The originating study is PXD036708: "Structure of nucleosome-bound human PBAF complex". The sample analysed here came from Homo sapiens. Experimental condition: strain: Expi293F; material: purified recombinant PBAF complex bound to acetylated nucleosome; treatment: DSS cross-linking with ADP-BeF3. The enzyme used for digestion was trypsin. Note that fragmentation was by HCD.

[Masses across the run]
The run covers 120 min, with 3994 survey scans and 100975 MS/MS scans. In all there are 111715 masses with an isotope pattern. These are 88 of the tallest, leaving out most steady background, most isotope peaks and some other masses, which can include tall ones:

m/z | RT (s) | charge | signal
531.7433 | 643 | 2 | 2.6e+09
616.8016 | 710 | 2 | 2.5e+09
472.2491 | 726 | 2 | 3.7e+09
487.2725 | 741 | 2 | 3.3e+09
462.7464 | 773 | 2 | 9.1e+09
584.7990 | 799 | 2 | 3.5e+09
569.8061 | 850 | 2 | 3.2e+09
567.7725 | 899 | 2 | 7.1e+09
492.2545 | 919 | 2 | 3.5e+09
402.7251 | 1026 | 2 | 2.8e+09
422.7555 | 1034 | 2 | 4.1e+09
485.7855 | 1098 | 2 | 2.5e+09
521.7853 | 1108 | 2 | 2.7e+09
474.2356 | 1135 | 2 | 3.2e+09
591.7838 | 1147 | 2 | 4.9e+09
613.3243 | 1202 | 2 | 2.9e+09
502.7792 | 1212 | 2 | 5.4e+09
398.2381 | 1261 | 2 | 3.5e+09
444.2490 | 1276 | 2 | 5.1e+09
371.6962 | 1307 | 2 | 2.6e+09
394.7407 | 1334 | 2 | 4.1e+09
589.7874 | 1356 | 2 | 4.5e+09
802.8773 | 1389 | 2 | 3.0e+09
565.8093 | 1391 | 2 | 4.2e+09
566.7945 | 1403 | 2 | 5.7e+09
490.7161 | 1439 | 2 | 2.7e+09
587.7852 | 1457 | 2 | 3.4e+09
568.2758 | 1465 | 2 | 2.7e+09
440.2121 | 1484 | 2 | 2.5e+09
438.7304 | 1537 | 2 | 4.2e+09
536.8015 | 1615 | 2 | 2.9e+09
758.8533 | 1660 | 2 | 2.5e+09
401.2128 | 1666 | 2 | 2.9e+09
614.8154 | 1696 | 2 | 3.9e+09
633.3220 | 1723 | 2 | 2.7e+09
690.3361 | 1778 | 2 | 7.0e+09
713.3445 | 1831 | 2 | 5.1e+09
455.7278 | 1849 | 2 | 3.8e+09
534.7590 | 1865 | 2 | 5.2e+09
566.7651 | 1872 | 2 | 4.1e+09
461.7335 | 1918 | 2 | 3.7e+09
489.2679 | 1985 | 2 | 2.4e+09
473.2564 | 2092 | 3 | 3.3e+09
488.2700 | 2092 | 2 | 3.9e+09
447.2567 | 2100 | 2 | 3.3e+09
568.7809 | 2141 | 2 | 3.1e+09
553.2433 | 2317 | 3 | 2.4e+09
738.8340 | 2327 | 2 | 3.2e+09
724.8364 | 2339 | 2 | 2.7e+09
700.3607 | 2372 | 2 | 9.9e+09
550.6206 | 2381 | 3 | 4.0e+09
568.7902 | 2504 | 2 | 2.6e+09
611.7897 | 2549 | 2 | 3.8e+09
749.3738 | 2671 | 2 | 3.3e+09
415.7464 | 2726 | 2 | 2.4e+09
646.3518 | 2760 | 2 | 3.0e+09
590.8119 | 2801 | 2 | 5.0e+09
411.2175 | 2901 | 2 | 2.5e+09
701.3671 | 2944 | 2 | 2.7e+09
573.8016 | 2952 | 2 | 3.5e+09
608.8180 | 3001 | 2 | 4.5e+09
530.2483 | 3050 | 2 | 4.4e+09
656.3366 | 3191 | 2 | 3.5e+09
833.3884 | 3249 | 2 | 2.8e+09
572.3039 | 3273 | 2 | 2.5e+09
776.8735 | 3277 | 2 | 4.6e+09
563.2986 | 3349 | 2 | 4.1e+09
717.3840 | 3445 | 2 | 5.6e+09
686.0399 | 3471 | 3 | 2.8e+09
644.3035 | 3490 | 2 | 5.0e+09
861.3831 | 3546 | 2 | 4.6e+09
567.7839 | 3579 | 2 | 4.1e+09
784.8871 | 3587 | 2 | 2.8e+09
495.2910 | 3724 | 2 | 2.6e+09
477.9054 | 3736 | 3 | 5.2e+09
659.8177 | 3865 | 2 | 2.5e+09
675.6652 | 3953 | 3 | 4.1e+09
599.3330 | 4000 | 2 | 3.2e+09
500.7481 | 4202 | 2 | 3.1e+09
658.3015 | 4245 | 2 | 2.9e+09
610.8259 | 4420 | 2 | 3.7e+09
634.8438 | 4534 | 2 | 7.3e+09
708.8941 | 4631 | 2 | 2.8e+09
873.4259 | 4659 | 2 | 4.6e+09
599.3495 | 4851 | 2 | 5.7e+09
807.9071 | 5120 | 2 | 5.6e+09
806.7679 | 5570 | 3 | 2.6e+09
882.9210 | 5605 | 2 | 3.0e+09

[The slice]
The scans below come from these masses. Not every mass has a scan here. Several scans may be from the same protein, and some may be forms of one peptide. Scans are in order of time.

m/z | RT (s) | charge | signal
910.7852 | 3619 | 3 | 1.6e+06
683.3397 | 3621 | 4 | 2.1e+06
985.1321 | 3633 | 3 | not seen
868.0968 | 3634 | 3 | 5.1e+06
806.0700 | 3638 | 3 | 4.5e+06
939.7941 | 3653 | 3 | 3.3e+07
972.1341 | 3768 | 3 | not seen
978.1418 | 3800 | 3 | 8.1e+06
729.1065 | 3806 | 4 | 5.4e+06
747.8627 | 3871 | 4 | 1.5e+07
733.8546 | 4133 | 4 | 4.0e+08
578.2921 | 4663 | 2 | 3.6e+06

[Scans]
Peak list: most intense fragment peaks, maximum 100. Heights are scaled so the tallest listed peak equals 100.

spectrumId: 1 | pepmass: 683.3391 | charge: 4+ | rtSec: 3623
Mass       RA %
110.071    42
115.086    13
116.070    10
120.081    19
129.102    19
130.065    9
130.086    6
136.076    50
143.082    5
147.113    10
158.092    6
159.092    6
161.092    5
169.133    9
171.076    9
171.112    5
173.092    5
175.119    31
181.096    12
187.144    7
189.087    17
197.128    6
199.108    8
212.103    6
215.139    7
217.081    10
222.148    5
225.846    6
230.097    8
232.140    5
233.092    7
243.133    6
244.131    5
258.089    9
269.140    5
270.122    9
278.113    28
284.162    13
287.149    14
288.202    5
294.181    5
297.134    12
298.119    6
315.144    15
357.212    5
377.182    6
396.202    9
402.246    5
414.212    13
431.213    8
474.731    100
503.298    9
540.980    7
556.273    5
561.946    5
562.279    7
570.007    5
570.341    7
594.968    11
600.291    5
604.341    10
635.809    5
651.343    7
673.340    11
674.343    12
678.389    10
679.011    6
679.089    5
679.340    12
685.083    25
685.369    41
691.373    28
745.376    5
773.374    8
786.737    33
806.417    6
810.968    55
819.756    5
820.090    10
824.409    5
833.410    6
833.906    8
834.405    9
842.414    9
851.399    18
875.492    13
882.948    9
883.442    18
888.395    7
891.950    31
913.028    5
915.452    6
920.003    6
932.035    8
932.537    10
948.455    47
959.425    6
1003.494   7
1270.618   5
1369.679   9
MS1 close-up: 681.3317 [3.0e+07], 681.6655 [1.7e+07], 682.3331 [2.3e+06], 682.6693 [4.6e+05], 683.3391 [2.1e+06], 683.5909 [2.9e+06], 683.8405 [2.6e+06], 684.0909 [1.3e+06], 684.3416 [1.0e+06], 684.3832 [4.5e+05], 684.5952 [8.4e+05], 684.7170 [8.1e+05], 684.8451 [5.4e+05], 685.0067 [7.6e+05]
Explained peaks:
- y8^2, 474.731
- y8, 948.455
- H immonium, 110.071
- y1, 175.119
- b16^2, 891.950
- y6, 691.373
- b16-NH3^2, 883.442
- y7, 851.399
- b2, 315.144
- a2, 287.149
- b3, 414.212
- precursor-NH3^4 iso1, 679.340
- b2-H2O, 297.134
- y6-NH3, 674.343
- b16^3, 594.968
- y5, 604.341
- b15^2, 842.414
- b16-H2O^2, 882.948
- b15-NH3^2 iso1, 834.405
- y4, 503.298
- b3-H2O, 396.202
- b15-NH3^2, 833.906
- b15^3 iso1, 562.279
- y1-NH3, 158.092
- W immonium, 159.092
- b15-H2O^2, 833.410
- b2-NH3, 298.119
- b15^3, 561.946
- precursor-NH3^4, 679.089
- y3, 402.246
Peptide call: QWVPTLPNSSHHLDAVPC(cam)STTINR
How sure: 0.90

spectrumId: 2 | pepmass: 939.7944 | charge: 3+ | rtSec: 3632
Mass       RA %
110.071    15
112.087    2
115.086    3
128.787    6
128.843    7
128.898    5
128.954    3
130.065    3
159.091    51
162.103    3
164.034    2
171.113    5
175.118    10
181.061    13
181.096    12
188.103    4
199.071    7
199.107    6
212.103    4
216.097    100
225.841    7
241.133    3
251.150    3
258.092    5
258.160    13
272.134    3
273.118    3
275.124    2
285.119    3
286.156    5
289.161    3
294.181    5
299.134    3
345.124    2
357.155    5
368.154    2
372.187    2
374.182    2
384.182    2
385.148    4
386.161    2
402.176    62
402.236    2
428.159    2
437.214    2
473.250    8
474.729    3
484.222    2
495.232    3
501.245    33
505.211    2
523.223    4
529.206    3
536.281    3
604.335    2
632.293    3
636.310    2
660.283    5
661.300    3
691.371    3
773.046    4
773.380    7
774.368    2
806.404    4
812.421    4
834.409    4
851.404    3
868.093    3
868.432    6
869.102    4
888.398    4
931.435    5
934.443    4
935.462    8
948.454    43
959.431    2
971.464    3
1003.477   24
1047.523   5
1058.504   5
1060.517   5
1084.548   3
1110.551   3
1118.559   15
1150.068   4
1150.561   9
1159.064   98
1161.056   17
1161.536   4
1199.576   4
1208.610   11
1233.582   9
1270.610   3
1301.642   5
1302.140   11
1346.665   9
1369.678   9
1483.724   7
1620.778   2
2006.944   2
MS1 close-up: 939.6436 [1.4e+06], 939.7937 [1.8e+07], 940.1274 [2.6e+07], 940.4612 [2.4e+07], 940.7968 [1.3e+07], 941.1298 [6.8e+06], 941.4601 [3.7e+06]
Against scan 1, the neutral mass is about 87.03 Da heavier. The peaks in common include that scan's y1, y5, y6, y7, y8 and y8^2. Shifted by that mass, divided by the ion's charge: scan 1's b2 to 402.176 (b3 here), b3 to 501.245 (b4 here), b16^2 to 935.462 (b17^2 here).
Explained peaks:
- b2, 216.097
- y21^2, 1159.064
- b3, 402.176
- W immonium, 159.091
- y8, 948.454
- b4, 501.245
- y18^2, 1003.477
- H immonium, 110.071
- y10, 1118.559
- int WV-CO, 258.160
- int PT-H2O, 181.096
- y22^2, 1208.610
- y23^2 iso1, 1302.140
- y1, 175.118
- y11, 1233.582
- y21-NH3^2, 1150.561
- y12, 1346.665
- b17^2, 935.462
- a4, 473.250
- y13, 1483.724
- b2-NH3, 199.071
- int PT, 199.107
- y23^3 iso1, 868.432
- int VPC(cam), 357.155
- y8-NH3, 931.435
- int WV, 286.156
- y23^2, 1301.642
- int PC(cam), 258.092
- y9, 1047.523
- int PNSSHH, 660.283
- int AV, 171.113
- b22-H2O^2, 1199.576
- y21-H2O^2, 1150.068
- int PNSSH, 523.223
- b3-NH3, 385.148
- b7, 812.421
- int PN, 212.103
- a2, 188.103
- y8^2, 474.729
- b10, 1110.551
- y7, 851.404
- y6, 691.371
- int PNS, 299.134
- y23^3, 868.093
- y2, 289.161
- y2-NH3, 272.134
- int HL, 251.150
- int HH, 275.124
- y14, 1620.778
- a3, 374.182
- y5, 604.335
- int PC(cam)S, 345.124
- b4-NH3, 484.222
- R-NH3 immonium, 112.087
- int HLDA, 437.214
Peptide call: SQWVPTLPNSSHHLDAVPC(cam)STTINR
How sure: 0.99

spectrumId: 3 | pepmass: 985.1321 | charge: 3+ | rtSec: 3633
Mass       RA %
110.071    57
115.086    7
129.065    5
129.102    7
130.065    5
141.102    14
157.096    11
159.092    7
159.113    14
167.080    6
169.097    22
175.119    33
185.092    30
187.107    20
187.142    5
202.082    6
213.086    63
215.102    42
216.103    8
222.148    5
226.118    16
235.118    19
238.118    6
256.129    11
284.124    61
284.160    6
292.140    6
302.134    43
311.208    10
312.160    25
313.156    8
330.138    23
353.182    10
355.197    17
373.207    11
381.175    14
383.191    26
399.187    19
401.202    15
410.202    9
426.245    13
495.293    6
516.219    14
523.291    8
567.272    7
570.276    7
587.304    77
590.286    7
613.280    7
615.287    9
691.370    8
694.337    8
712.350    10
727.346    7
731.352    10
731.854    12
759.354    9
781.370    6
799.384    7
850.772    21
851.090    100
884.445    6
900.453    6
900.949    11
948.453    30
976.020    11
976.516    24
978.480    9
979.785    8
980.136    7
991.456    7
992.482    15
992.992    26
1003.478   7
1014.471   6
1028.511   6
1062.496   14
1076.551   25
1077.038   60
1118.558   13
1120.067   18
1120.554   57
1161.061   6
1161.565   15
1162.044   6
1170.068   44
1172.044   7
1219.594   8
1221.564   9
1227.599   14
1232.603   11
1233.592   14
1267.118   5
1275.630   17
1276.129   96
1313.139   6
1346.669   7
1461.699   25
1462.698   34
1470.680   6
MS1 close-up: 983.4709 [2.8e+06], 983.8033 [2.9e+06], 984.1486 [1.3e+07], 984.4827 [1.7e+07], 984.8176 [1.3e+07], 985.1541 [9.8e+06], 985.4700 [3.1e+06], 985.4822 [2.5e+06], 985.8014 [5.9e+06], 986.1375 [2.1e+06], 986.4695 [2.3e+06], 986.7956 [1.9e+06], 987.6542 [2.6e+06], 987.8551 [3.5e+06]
Explained peaks: none made
Peptide call: none found

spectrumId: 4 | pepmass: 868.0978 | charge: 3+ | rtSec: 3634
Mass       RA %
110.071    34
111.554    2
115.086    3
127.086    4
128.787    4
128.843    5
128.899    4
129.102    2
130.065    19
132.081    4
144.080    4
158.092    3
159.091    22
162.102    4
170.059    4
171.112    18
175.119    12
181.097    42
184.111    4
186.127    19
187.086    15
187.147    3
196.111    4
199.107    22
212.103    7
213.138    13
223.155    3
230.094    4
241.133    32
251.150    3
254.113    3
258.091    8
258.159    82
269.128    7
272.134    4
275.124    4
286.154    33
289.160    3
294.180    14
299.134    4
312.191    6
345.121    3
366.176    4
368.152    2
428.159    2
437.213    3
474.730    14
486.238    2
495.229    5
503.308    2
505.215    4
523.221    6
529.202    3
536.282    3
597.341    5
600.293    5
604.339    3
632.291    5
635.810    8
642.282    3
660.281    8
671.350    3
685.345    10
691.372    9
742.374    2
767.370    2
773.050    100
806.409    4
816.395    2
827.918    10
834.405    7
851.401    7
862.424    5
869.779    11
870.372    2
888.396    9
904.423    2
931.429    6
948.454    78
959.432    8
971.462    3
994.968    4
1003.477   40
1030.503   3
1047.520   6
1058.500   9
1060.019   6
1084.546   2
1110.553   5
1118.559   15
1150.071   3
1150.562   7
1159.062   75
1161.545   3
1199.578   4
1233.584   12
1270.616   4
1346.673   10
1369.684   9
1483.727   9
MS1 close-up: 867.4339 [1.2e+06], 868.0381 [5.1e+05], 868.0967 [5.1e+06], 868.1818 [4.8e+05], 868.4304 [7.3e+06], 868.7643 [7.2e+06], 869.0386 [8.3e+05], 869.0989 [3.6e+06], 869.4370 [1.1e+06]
Compared with scan 1, the neutral mass is about 128.06 Da lighter. Shared peaks include that scan's y1, y5, y6, y7, y8 and y8^2. Moved by the same mass, divided by the ion's charge: that scan's b3 to 286.154 (b2 here), b16^2 to 827.918 (b15^2 here).
Explained peaks:
- y21^3, 773.050
- a2, 258.159
- y8, 948.454
- y21^2, 1159.062
- int PT-H2O, 181.097
- y18^2, 1003.477
- H immonium, 110.071
- b2, 286.154
- int PT, 199.107
- W immonium, 159.091
- int AV, 171.112
- y10, 1118.559
- int PTL-H2O, 294.180
- y8^2, 474.730
- y11, 1233.584
- y1, 175.119
- b15^2, 827.918
- y12, 1346.673
- y13, 1483.727
- y6, 691.372
- int PC(cam), 258.091
- int PNSSHH, 660.281
- y21-NH3^2, 1150.562
- y7, 851.401
- int PN, 212.103
- y8-NH3, 931.429
- y19^2, 1060.019
- y9, 1047.520
- int PNSSH, 523.221
- int PTL, 312.191
- precursor-NH3^3, 862.424
- b5, 597.341
- int HH, 275.124
- y18-NH3^2, 994.968
- y2-NH3, 272.134
- int PNS, 299.134
- int HLD, 366.176
- int PC(cam)-CO, 230.094
- y2, 289.160
- int HL, 251.150
- y5, 604.339
- int HL-CO, 223.155
- y21-H2O^2, 1150.071
- y9-NH3, 1030.503
- int PC(cam)S, 345.121
- int HLDA, 437.213
- y1-NH3, 158.092
- y13^2, 742.374
Peptide call: WVPTLPNSSHHLDAVPC(cam)STTINR
How sure: 0.99

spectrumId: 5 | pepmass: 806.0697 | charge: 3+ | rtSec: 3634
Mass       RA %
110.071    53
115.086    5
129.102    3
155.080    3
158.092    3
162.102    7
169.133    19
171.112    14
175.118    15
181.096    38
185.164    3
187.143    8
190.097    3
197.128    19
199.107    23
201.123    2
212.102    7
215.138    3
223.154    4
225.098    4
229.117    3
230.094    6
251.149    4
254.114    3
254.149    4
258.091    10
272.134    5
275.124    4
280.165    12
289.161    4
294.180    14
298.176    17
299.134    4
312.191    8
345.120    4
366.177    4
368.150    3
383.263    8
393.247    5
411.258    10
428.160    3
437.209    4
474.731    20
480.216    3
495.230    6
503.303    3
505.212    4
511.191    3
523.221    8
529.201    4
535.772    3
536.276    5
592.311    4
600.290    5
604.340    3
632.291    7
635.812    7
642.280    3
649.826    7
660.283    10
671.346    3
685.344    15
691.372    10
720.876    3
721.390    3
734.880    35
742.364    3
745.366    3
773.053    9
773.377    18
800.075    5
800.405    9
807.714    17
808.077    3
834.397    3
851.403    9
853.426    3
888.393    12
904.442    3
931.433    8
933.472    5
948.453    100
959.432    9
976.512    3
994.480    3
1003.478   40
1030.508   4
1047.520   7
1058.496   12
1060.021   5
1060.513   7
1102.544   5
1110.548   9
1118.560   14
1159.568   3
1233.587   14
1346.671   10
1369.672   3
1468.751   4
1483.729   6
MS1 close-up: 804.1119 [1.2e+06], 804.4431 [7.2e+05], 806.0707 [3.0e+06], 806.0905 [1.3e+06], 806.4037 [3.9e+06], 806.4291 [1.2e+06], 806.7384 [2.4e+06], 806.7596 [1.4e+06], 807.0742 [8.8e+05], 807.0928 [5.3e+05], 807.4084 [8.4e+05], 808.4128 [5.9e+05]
Relative to scan 4, the neutral mass is about 186.08 Da lighter. Recurring here: that scan's y10, y11, y12, y13, y13^2, y18^2, y19^2 and y21^3. Shifted by that mass, divided by the ion's charge: that scan's b5 to 411.258 (b4 here), b15^2 to 734.880 (b14^2 here).
Explained peaks:
- y8, 948.453
- H immonium, 110.071
- y18^2, 1003.478
- int PT-H2O, 181.096
- b14^2, 734.880
- int PT, 199.107
- y8^2, 474.731
- a2, 169.133
- b2, 197.128
- b3, 298.176
- y1, 175.118
- b13^2, 685.344
- int AV, 171.112
- y11, 1233.587
- y10, 1118.560
- int PTL-H2O, 294.180
- b3-H2O, 280.165
- y12, 1346.671
- int PC(cam), 258.091
- y6, 691.372
- b4, 411.258
- int PNSSHH, 660.283
- y21^3, 773.053
- precursor-H2O^3 iso1, 800.405
- y7, 851.403
- y20^2, 1110.548
- int PNSSH, 523.221
- a4, 383.263
- y8-NH3, 931.433
- int TL-CO, 187.143
- int PTL, 312.191
- y19^2 iso1, 1060.513
- y9, 1047.520
- b12^2, 649.826
- int PN, 212.102
- y13, 1483.729
- int PC(cam)-CO, 230.094
- y2-NH3, 272.134
- precursor-H2O^3, 800.075
- b9, 933.472
- y19^2, 1060.021
- b4-H2O, 393.247
- b11^2, 592.311
- int HL, 251.149
- int HLD, 366.177
- b14, 1468.751
- int PNS, 299.134
- int PC(cam)S, 345.120
- y2, 289.161
- int SH, 225.098
- int HH, 275.124
- int HL-CO, 223.154
- b10^2, 535.772
- int LD, 229.117
- y5, 604.340
- b13, 1369.672
- int TL, 215.138
- y13^2, 742.364
- y18-H2O^2, 994.480
- y1-NH3, 158.092
- int LD-CO, 201.123
Peptide call: VPTLPNSSHHLDAVPC(cam)STTINR
How sure: 0.99

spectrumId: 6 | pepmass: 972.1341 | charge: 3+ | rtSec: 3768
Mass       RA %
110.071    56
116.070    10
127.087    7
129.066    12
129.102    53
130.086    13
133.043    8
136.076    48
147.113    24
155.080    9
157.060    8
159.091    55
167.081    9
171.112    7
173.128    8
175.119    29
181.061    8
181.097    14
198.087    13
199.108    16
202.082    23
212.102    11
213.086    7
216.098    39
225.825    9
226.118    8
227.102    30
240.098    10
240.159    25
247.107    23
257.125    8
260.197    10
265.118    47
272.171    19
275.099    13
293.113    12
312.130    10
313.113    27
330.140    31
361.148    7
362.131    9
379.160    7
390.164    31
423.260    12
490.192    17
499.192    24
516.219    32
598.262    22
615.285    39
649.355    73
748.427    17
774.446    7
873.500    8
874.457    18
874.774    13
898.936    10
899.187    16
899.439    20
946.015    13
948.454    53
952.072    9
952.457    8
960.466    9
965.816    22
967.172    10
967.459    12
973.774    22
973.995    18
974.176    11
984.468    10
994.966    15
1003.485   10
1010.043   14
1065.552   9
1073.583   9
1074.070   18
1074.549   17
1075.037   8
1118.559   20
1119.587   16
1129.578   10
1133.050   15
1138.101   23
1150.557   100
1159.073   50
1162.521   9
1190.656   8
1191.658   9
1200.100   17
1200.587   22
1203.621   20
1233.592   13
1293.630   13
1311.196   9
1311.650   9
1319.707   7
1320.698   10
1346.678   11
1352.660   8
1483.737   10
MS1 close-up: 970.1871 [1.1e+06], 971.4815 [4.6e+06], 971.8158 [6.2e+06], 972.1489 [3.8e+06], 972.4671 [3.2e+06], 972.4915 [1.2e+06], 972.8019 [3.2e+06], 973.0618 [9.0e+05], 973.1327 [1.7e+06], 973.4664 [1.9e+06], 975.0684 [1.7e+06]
Explained peaks:
- y21^2, 1150.557
- H immonium, 110.071
- W immonium, 159.091
- y8, 948.454
- b5, 615.285
- b4, 516.219
- b3, 330.140
- y1, 175.119
- b3-NH3, 313.113
- b4-NH3, 499.192
- b2, 202.082
- b5-NH3, 598.262
- y10, 1118.559
- y22^2, 1200.100
- y18^2, 994.966
- y11, 1233.592
- y12, 1346.678
- b3-H2O, 312.130
- y13, 1483.737
- C(cam) immonium, 133.043
Peptide call: NSQWVPTLPN(-nh3)SSHHLDAVPC(cam)STTINR
How sure: 0.35

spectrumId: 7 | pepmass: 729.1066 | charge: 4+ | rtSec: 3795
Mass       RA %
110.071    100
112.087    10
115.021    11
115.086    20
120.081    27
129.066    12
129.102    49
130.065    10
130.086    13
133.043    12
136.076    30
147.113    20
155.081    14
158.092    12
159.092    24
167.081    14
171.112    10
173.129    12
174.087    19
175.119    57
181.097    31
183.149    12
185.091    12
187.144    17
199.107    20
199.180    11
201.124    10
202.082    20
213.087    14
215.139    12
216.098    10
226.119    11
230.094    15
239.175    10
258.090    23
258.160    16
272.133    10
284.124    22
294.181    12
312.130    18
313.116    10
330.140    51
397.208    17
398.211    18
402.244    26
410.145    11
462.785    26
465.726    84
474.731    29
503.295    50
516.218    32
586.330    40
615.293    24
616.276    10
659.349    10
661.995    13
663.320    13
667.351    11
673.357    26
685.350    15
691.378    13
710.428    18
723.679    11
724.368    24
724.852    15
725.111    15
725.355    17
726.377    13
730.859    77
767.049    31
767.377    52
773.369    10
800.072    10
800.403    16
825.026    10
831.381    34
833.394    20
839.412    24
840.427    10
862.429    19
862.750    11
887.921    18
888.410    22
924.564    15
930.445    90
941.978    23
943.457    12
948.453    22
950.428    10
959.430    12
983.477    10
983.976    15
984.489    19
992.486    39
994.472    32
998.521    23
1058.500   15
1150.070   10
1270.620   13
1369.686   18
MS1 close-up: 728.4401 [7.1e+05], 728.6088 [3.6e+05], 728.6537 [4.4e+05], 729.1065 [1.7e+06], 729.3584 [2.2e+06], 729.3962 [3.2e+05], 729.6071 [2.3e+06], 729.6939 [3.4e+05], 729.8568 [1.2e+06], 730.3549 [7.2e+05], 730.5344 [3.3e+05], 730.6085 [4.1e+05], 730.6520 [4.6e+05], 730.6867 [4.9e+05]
Relative to scan 1, the neutral mass is about 183.07 Da heavier. The peaks in common include scan 1's y1, y3 and y4.
Explained peaks:
- H immonium, 110.071
- y8, 930.445
- y8^2, 465.726
- y1, 175.119
- y21^3 iso1, 767.377
- b3, 330.140
- y4, 503.295
- y5, 586.330
- b18^2, 992.486
- y18^2, 994.472
- b4, 516.218
- int PT-H2O, 181.097
- y21^3, 767.049
- y6, 673.357
- y3, 402.244
- b5, 615.293
- y13-H2O^2, 724.368
- W immonium, 159.092
- int PC(cam), 258.090
- b2, 202.082
- int PT, 199.107
- y7, 833.394
- a2, 174.087
- b3-H2O, 312.130
- b13^2 iso1, 725.355
- int TL-CO, 187.144
- y22^3 iso1, 800.403
- int PC(cam)-CO, 230.094
- b18-NH3^2, 983.976
- b13^2, 724.852
- int T(-h2o)T-H2O, 167.081
- y18^3, 663.320
- b18^3, 661.995
- int TL, 215.139
- y1-NH3, 158.092
- C(cam) immonium, 133.043
- int T(-h2o)T, 185.091
- int SQ, 216.098
- y21^2, 1150.070
- int AV, 171.112
- b18-H2O^2, 983.477
- R-NH3 immonium, 112.087
- y22^3, 800.072
- b3-NH3, 313.116
- y2-NH3, 272.133
Peptide call: NSQWVPTLPNSSHHLDAVPC(cam)ST(-h2o)TINR
How sure: 0.80
Other candidates: NSQWVPTLPNSSHHLDAVPC(cam)STT(-h2o)INR, probability 0.05; NSQWVPTLPNSSHHLDAVPC(cam)S(-h2o)TTINR, probability 0.05
Localization is not certain.

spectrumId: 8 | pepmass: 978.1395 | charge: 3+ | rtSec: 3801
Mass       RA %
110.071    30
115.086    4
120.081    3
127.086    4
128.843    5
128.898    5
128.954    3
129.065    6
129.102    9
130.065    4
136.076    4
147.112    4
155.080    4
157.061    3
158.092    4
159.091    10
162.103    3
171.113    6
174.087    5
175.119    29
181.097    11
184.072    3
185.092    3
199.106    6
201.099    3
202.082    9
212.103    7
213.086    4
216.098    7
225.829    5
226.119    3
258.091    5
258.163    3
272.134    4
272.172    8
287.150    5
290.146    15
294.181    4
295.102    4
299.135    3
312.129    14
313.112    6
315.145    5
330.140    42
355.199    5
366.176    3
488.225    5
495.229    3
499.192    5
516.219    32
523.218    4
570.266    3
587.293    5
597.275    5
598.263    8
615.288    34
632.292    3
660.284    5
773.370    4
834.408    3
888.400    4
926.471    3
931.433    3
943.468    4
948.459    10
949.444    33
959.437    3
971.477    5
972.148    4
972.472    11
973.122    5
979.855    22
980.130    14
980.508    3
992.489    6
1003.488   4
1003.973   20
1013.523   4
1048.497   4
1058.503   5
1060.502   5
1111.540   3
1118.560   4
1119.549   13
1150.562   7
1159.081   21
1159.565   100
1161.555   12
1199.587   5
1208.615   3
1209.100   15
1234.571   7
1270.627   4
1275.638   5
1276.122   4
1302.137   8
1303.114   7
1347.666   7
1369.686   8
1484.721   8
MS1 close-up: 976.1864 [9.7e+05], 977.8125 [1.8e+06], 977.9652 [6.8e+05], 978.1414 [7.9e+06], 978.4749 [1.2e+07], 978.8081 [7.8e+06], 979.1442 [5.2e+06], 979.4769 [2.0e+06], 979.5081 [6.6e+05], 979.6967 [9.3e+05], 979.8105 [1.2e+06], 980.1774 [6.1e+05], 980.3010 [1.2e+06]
Explained peaks:
- y21^2, 1159.565
- b3, 330.140
- b5, 615.288
- y8, 949.444
- b4, 516.219
- H immonium, 110.071
- y1, 175.119
- y18^2, 1003.973
- y2, 290.146
- y22^2, 1209.100
- b3-H2O, 312.129
- y10, 1119.549
- int PT-H2O, 181.097
- precursor-NH3^3, 972.472
- W immonium, 159.091
- b2, 202.082
- y13, 1484.721
- y23^2, 1302.137
- b5-NH3, 598.263
- y12, 1347.666
- int PN, 212.103
- y11, 1234.571
- int SQ, 216.098
- y21-H2O^2, 1150.562
- b18^2, 992.489
- int PT, 199.106
- b3-NH3, 313.112
- int AV, 171.113
- a5, 587.293
- a4, 488.225
- int QW, 315.145
- b5-H2O, 597.275
- a2, 174.087
- y19^2, 1060.502
- b4-NH3, 499.192
- int QW-CO, 287.150
- int PNSSHH, 660.284
- int PC(cam), 258.091
- y1-NH3, 158.092
- y9, 1048.497
- y2-H2O, 272.134
- int HLD, 366.176
- int PNS, 299.135
- b8, 926.471
- y8-H2O, 931.433
- b2-H2O, 184.072
Peptide call: NSQWVPTLPNSSHHLDAVPC(cam)STTIN(deam)R
How sure: 0.98

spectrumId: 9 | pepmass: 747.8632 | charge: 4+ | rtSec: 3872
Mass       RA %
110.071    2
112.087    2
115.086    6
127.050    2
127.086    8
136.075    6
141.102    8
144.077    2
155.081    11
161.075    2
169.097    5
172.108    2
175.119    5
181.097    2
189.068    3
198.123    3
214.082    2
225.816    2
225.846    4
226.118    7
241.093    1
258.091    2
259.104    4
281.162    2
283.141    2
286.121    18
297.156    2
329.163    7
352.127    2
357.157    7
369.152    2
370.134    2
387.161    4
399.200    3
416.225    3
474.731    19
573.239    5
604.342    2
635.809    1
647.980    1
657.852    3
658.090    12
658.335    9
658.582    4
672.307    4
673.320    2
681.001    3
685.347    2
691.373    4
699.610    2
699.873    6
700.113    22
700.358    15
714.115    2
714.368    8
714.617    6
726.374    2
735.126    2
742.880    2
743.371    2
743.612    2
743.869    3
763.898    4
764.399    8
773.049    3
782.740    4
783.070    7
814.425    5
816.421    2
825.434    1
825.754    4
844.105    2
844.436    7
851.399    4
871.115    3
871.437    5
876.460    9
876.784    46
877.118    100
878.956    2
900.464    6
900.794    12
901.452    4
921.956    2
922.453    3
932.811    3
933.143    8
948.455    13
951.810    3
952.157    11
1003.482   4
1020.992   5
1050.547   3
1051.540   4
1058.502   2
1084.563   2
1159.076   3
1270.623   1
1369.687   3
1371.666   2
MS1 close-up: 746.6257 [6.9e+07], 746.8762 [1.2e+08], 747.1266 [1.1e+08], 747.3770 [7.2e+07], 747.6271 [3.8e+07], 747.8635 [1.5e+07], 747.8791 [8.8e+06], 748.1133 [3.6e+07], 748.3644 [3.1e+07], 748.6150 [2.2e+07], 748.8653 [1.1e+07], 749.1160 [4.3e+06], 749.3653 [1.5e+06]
Explained peaks:
- y8^2, 474.731
- y8, 948.455
- y1, 175.119
- b4, 573.239
- b18^2, 1020.992
- y6, 691.373
- b5, 672.307
- y18^2, 1003.482
- y7, 851.399
- b2, 259.104
- b3, 387.161
- b18^3, 681.001
- y21^3, 773.049
- precursor-NH3^4 iso1, 743.869
- y21^2, 1159.076
- precursor-NH3^4, 743.612
- H immonium, 110.071
- precursor-H2O^4, 743.371
- b3-H2O, 369.152
- y5, 604.342
- R-NH3 immonium, 112.087
- a1, 144.077
- b3-NH3, 370.134
- b17^3, 647.980
- b2-H2O, 241.093
Peptide call: (cam)-NSQWVPTLPNSSHHLDAVPC(cam)STTINR
How sure: 0.35

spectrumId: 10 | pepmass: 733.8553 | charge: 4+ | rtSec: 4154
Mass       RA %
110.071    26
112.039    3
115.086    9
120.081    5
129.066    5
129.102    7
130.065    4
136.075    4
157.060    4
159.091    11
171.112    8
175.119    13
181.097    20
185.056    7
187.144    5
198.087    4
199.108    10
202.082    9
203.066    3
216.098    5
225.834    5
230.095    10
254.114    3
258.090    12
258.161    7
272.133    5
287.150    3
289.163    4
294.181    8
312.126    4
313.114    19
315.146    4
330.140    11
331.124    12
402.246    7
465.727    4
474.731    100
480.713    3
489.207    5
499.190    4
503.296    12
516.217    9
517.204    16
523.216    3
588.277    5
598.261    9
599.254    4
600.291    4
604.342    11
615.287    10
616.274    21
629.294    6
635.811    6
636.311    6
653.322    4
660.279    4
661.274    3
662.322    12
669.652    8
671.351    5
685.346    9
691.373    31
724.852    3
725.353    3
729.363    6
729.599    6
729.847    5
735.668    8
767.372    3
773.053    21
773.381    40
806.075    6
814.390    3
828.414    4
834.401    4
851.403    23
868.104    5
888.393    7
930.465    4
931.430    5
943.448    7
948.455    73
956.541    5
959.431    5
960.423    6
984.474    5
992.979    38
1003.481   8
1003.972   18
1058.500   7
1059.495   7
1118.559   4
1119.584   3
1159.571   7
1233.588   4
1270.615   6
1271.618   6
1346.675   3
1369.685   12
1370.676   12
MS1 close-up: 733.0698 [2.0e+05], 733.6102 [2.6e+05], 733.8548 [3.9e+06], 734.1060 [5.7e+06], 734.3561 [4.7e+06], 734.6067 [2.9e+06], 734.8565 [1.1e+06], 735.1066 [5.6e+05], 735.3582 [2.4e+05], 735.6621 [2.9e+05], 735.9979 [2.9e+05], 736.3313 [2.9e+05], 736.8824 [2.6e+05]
Against scan 2, this peptide measures about 115.03 Da heavier. Shared peaks include scan 2's y7, y8, y8^2, y10, y11, y12, y18^2 and y23^3. Shifted by that mass, divided by the ion's charge: scan 2's b2 to 331.124 (b3 here), b3 to 517.204 (b4 here), b4 to 616.274 (b5 here), b17^2 to 992.979 (b18^2 here).
Explained peaks:
- y8^2, 474.731
- y8, 948.455
- y21^3 iso1, 773.381
- b18^2, 992.979
- y6, 691.373
- H immonium, 110.071
- y7, 851.403
- y21^3, 773.053
- b5, 616.274
- int PT-H2O, 181.097
- b3-H2O, 313.114
- b4, 517.204
- y1, 175.119
- b3, 331.124
- y4, 503.296
- b18^3, 662.322
- int PC(cam), 258.090
- y5, 604.342
- W immonium, 159.091
- int PT, 199.108
- int PC(cam)-CO, 230.095
- int NS, 202.082
- b5-H2O, 598.261
- y18^2, 1003.481
- int AV, 171.112
- b2-H2O, 185.056
- y3, 402.246
- b17^2, 943.448
- y22^3, 806.075
- precursor-NH3^4, 729.599
- b17^3, 629.294
- precursor-H2O^4, 729.363
- a5, 588.277
- y8-NH3, 931.430
- y2-NH3, 272.133
- precursor-NH3^4 iso1, 729.847
- int SQ, 216.098
- a4, 489.207
- b18-NH3^2, 984.474
- y23^3, 868.104
- y10, 1118.559
- y2, 289.163
- int QW, 315.146
- b4-H2O, 499.190
- b5-NH3, 599.254
- y8-H2O^2, 465.727
- y11, 1233.588
- int SQ-H2O, 198.087
- b2, 203.066
- y12, 1346.675
- int QW-CO, 287.150
Peptide call: N(deam)SQWVPTLPNSSHHLDAVPC(cam)STTINR
How sure: 0.65
Other candidates: NSQWVPTLPN(deam)SSHHLDAVPC(cam)STTINR, probability 0.25; NSQ(deam)WVPTLPNSSHHLDAVPC(cam)STTINR, probability 0.05
Localization is not certain.

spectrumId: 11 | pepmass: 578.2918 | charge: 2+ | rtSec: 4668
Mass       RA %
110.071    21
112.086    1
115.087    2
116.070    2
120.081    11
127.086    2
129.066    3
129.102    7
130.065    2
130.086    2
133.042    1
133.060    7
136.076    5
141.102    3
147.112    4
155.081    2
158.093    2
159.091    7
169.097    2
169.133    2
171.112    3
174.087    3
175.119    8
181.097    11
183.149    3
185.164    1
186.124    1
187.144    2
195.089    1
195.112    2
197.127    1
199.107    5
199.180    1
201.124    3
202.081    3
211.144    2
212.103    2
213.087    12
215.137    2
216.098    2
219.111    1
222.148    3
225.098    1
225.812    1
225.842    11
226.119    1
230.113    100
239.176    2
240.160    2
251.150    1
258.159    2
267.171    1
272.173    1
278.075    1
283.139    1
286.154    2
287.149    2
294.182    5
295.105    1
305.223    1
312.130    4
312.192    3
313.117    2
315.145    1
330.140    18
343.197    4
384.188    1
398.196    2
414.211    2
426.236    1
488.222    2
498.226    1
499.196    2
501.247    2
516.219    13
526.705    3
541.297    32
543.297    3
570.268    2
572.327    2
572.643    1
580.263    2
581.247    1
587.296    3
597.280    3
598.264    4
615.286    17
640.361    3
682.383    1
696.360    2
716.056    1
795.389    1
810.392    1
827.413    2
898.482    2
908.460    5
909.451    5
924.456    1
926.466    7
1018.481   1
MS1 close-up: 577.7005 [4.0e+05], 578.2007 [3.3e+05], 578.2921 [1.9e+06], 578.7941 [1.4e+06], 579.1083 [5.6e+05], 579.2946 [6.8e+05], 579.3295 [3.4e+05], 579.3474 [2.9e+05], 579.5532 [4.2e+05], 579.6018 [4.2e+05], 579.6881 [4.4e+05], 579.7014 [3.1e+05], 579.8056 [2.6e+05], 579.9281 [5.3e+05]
Relative to scan 8, this peptide measures about 1776.83 Da lighter. The peaks in common include that scan's b2, b3, b4, b5 and b8.
Explained peaks:
- y2, 230.113
- y5, 541.297
- b3, 330.140
- b5, 615.286
- b4, 516.219
- y2-NH3, 213.087
- int PT-H2O, 181.097
- W immonium, 159.091
- y1, 133.060
- b8, 926.466
- int PTL-H2O, 294.182
- int PT, 199.107
- b8-NH3, 909.451
- b8-H2O, 908.460
- y3, 343.197
- b5-NH3, 598.264
- b3-H2O, 312.130
- a5, 587.296
- int LP-CO, 183.149
- b5-H2O, 597.280
- a2, 174.087
- y6, 640.361
- b2, 202.081
- int PTL, 312.192
- int PT-CO, 171.112
- int SQ, 216.098
- b3-NH3, 313.117
- b4-NH3, 499.196
- int LP, 211.144
- y2-H2O, 212.103
- a4, 488.222
- int VP-CO, 169.133
- int WV-CO, 258.159
- int WV, 286.154
- int QW-CO, 287.149
- int TL, 215.137
- int QWV, 414.211
- int SQWV, 501.247
- int TL-CO, 187.144
- a8, 898.482
- int VP, 197.127
- y4-H2O, 426.236
- int QW, 315.145
Peptide call: NSQWVPTLPN
How sure: 0.99

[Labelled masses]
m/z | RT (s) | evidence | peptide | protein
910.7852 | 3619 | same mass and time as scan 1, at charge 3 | QWVPTLPNSSHHLDAVPC(cam)STTINR | SMARCB1
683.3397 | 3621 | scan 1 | QWVPTLPNSSHHLDAVPC(cam)STTINR | SMARCB1
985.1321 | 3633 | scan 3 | unknown | -
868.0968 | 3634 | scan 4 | WVPTLPNSSHHLDAVPC(cam)STTINR | SMARCB1
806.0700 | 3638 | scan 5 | VPTLPNSSHHLDAVPC(cam)STTINR | SMARCB1
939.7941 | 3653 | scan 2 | SQWVPTLPNSSHHLDAVPC(cam)STTINR | SMARCB1
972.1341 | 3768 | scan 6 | NSQWVPTLPN(-nh3)SSHHLDAVPC(cam)STTINR (only a guess) | SMARCB1, if the peptide is right
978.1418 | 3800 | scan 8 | NSQWVPTLPNSSHHLDAVPC(cam)STTIN(deam)R | SMARCB1
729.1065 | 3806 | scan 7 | NSQWVPTLPNSSHHLDAVPC(cam)ST(-h2o)TINR (site uncertain) | SMARCB1
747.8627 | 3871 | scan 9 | (cam)-NSQWVPTLPNSSHHLDAVPC(cam)STTINR (only a guess) | SMARCB1, if the peptide is right
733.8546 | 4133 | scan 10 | N(deam)SQWVPTLPNSSHHLDAVPC(cam)STTINR (site uncertain) | SMARCB1
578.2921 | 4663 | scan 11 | NSQWVPTLPN | SMARCB1

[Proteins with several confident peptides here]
- Scans 1, 2, 4, 5, 7, 8, 10 and 11: 6 peptides of SWI/SNF-related matrix-associated actin-dependent regulator of chromatin subfamily B member 1 (SMARCB1, Q12824). These scans cover residues 128-153 of its 385 residues. Scans 6 and 9 may belong here too.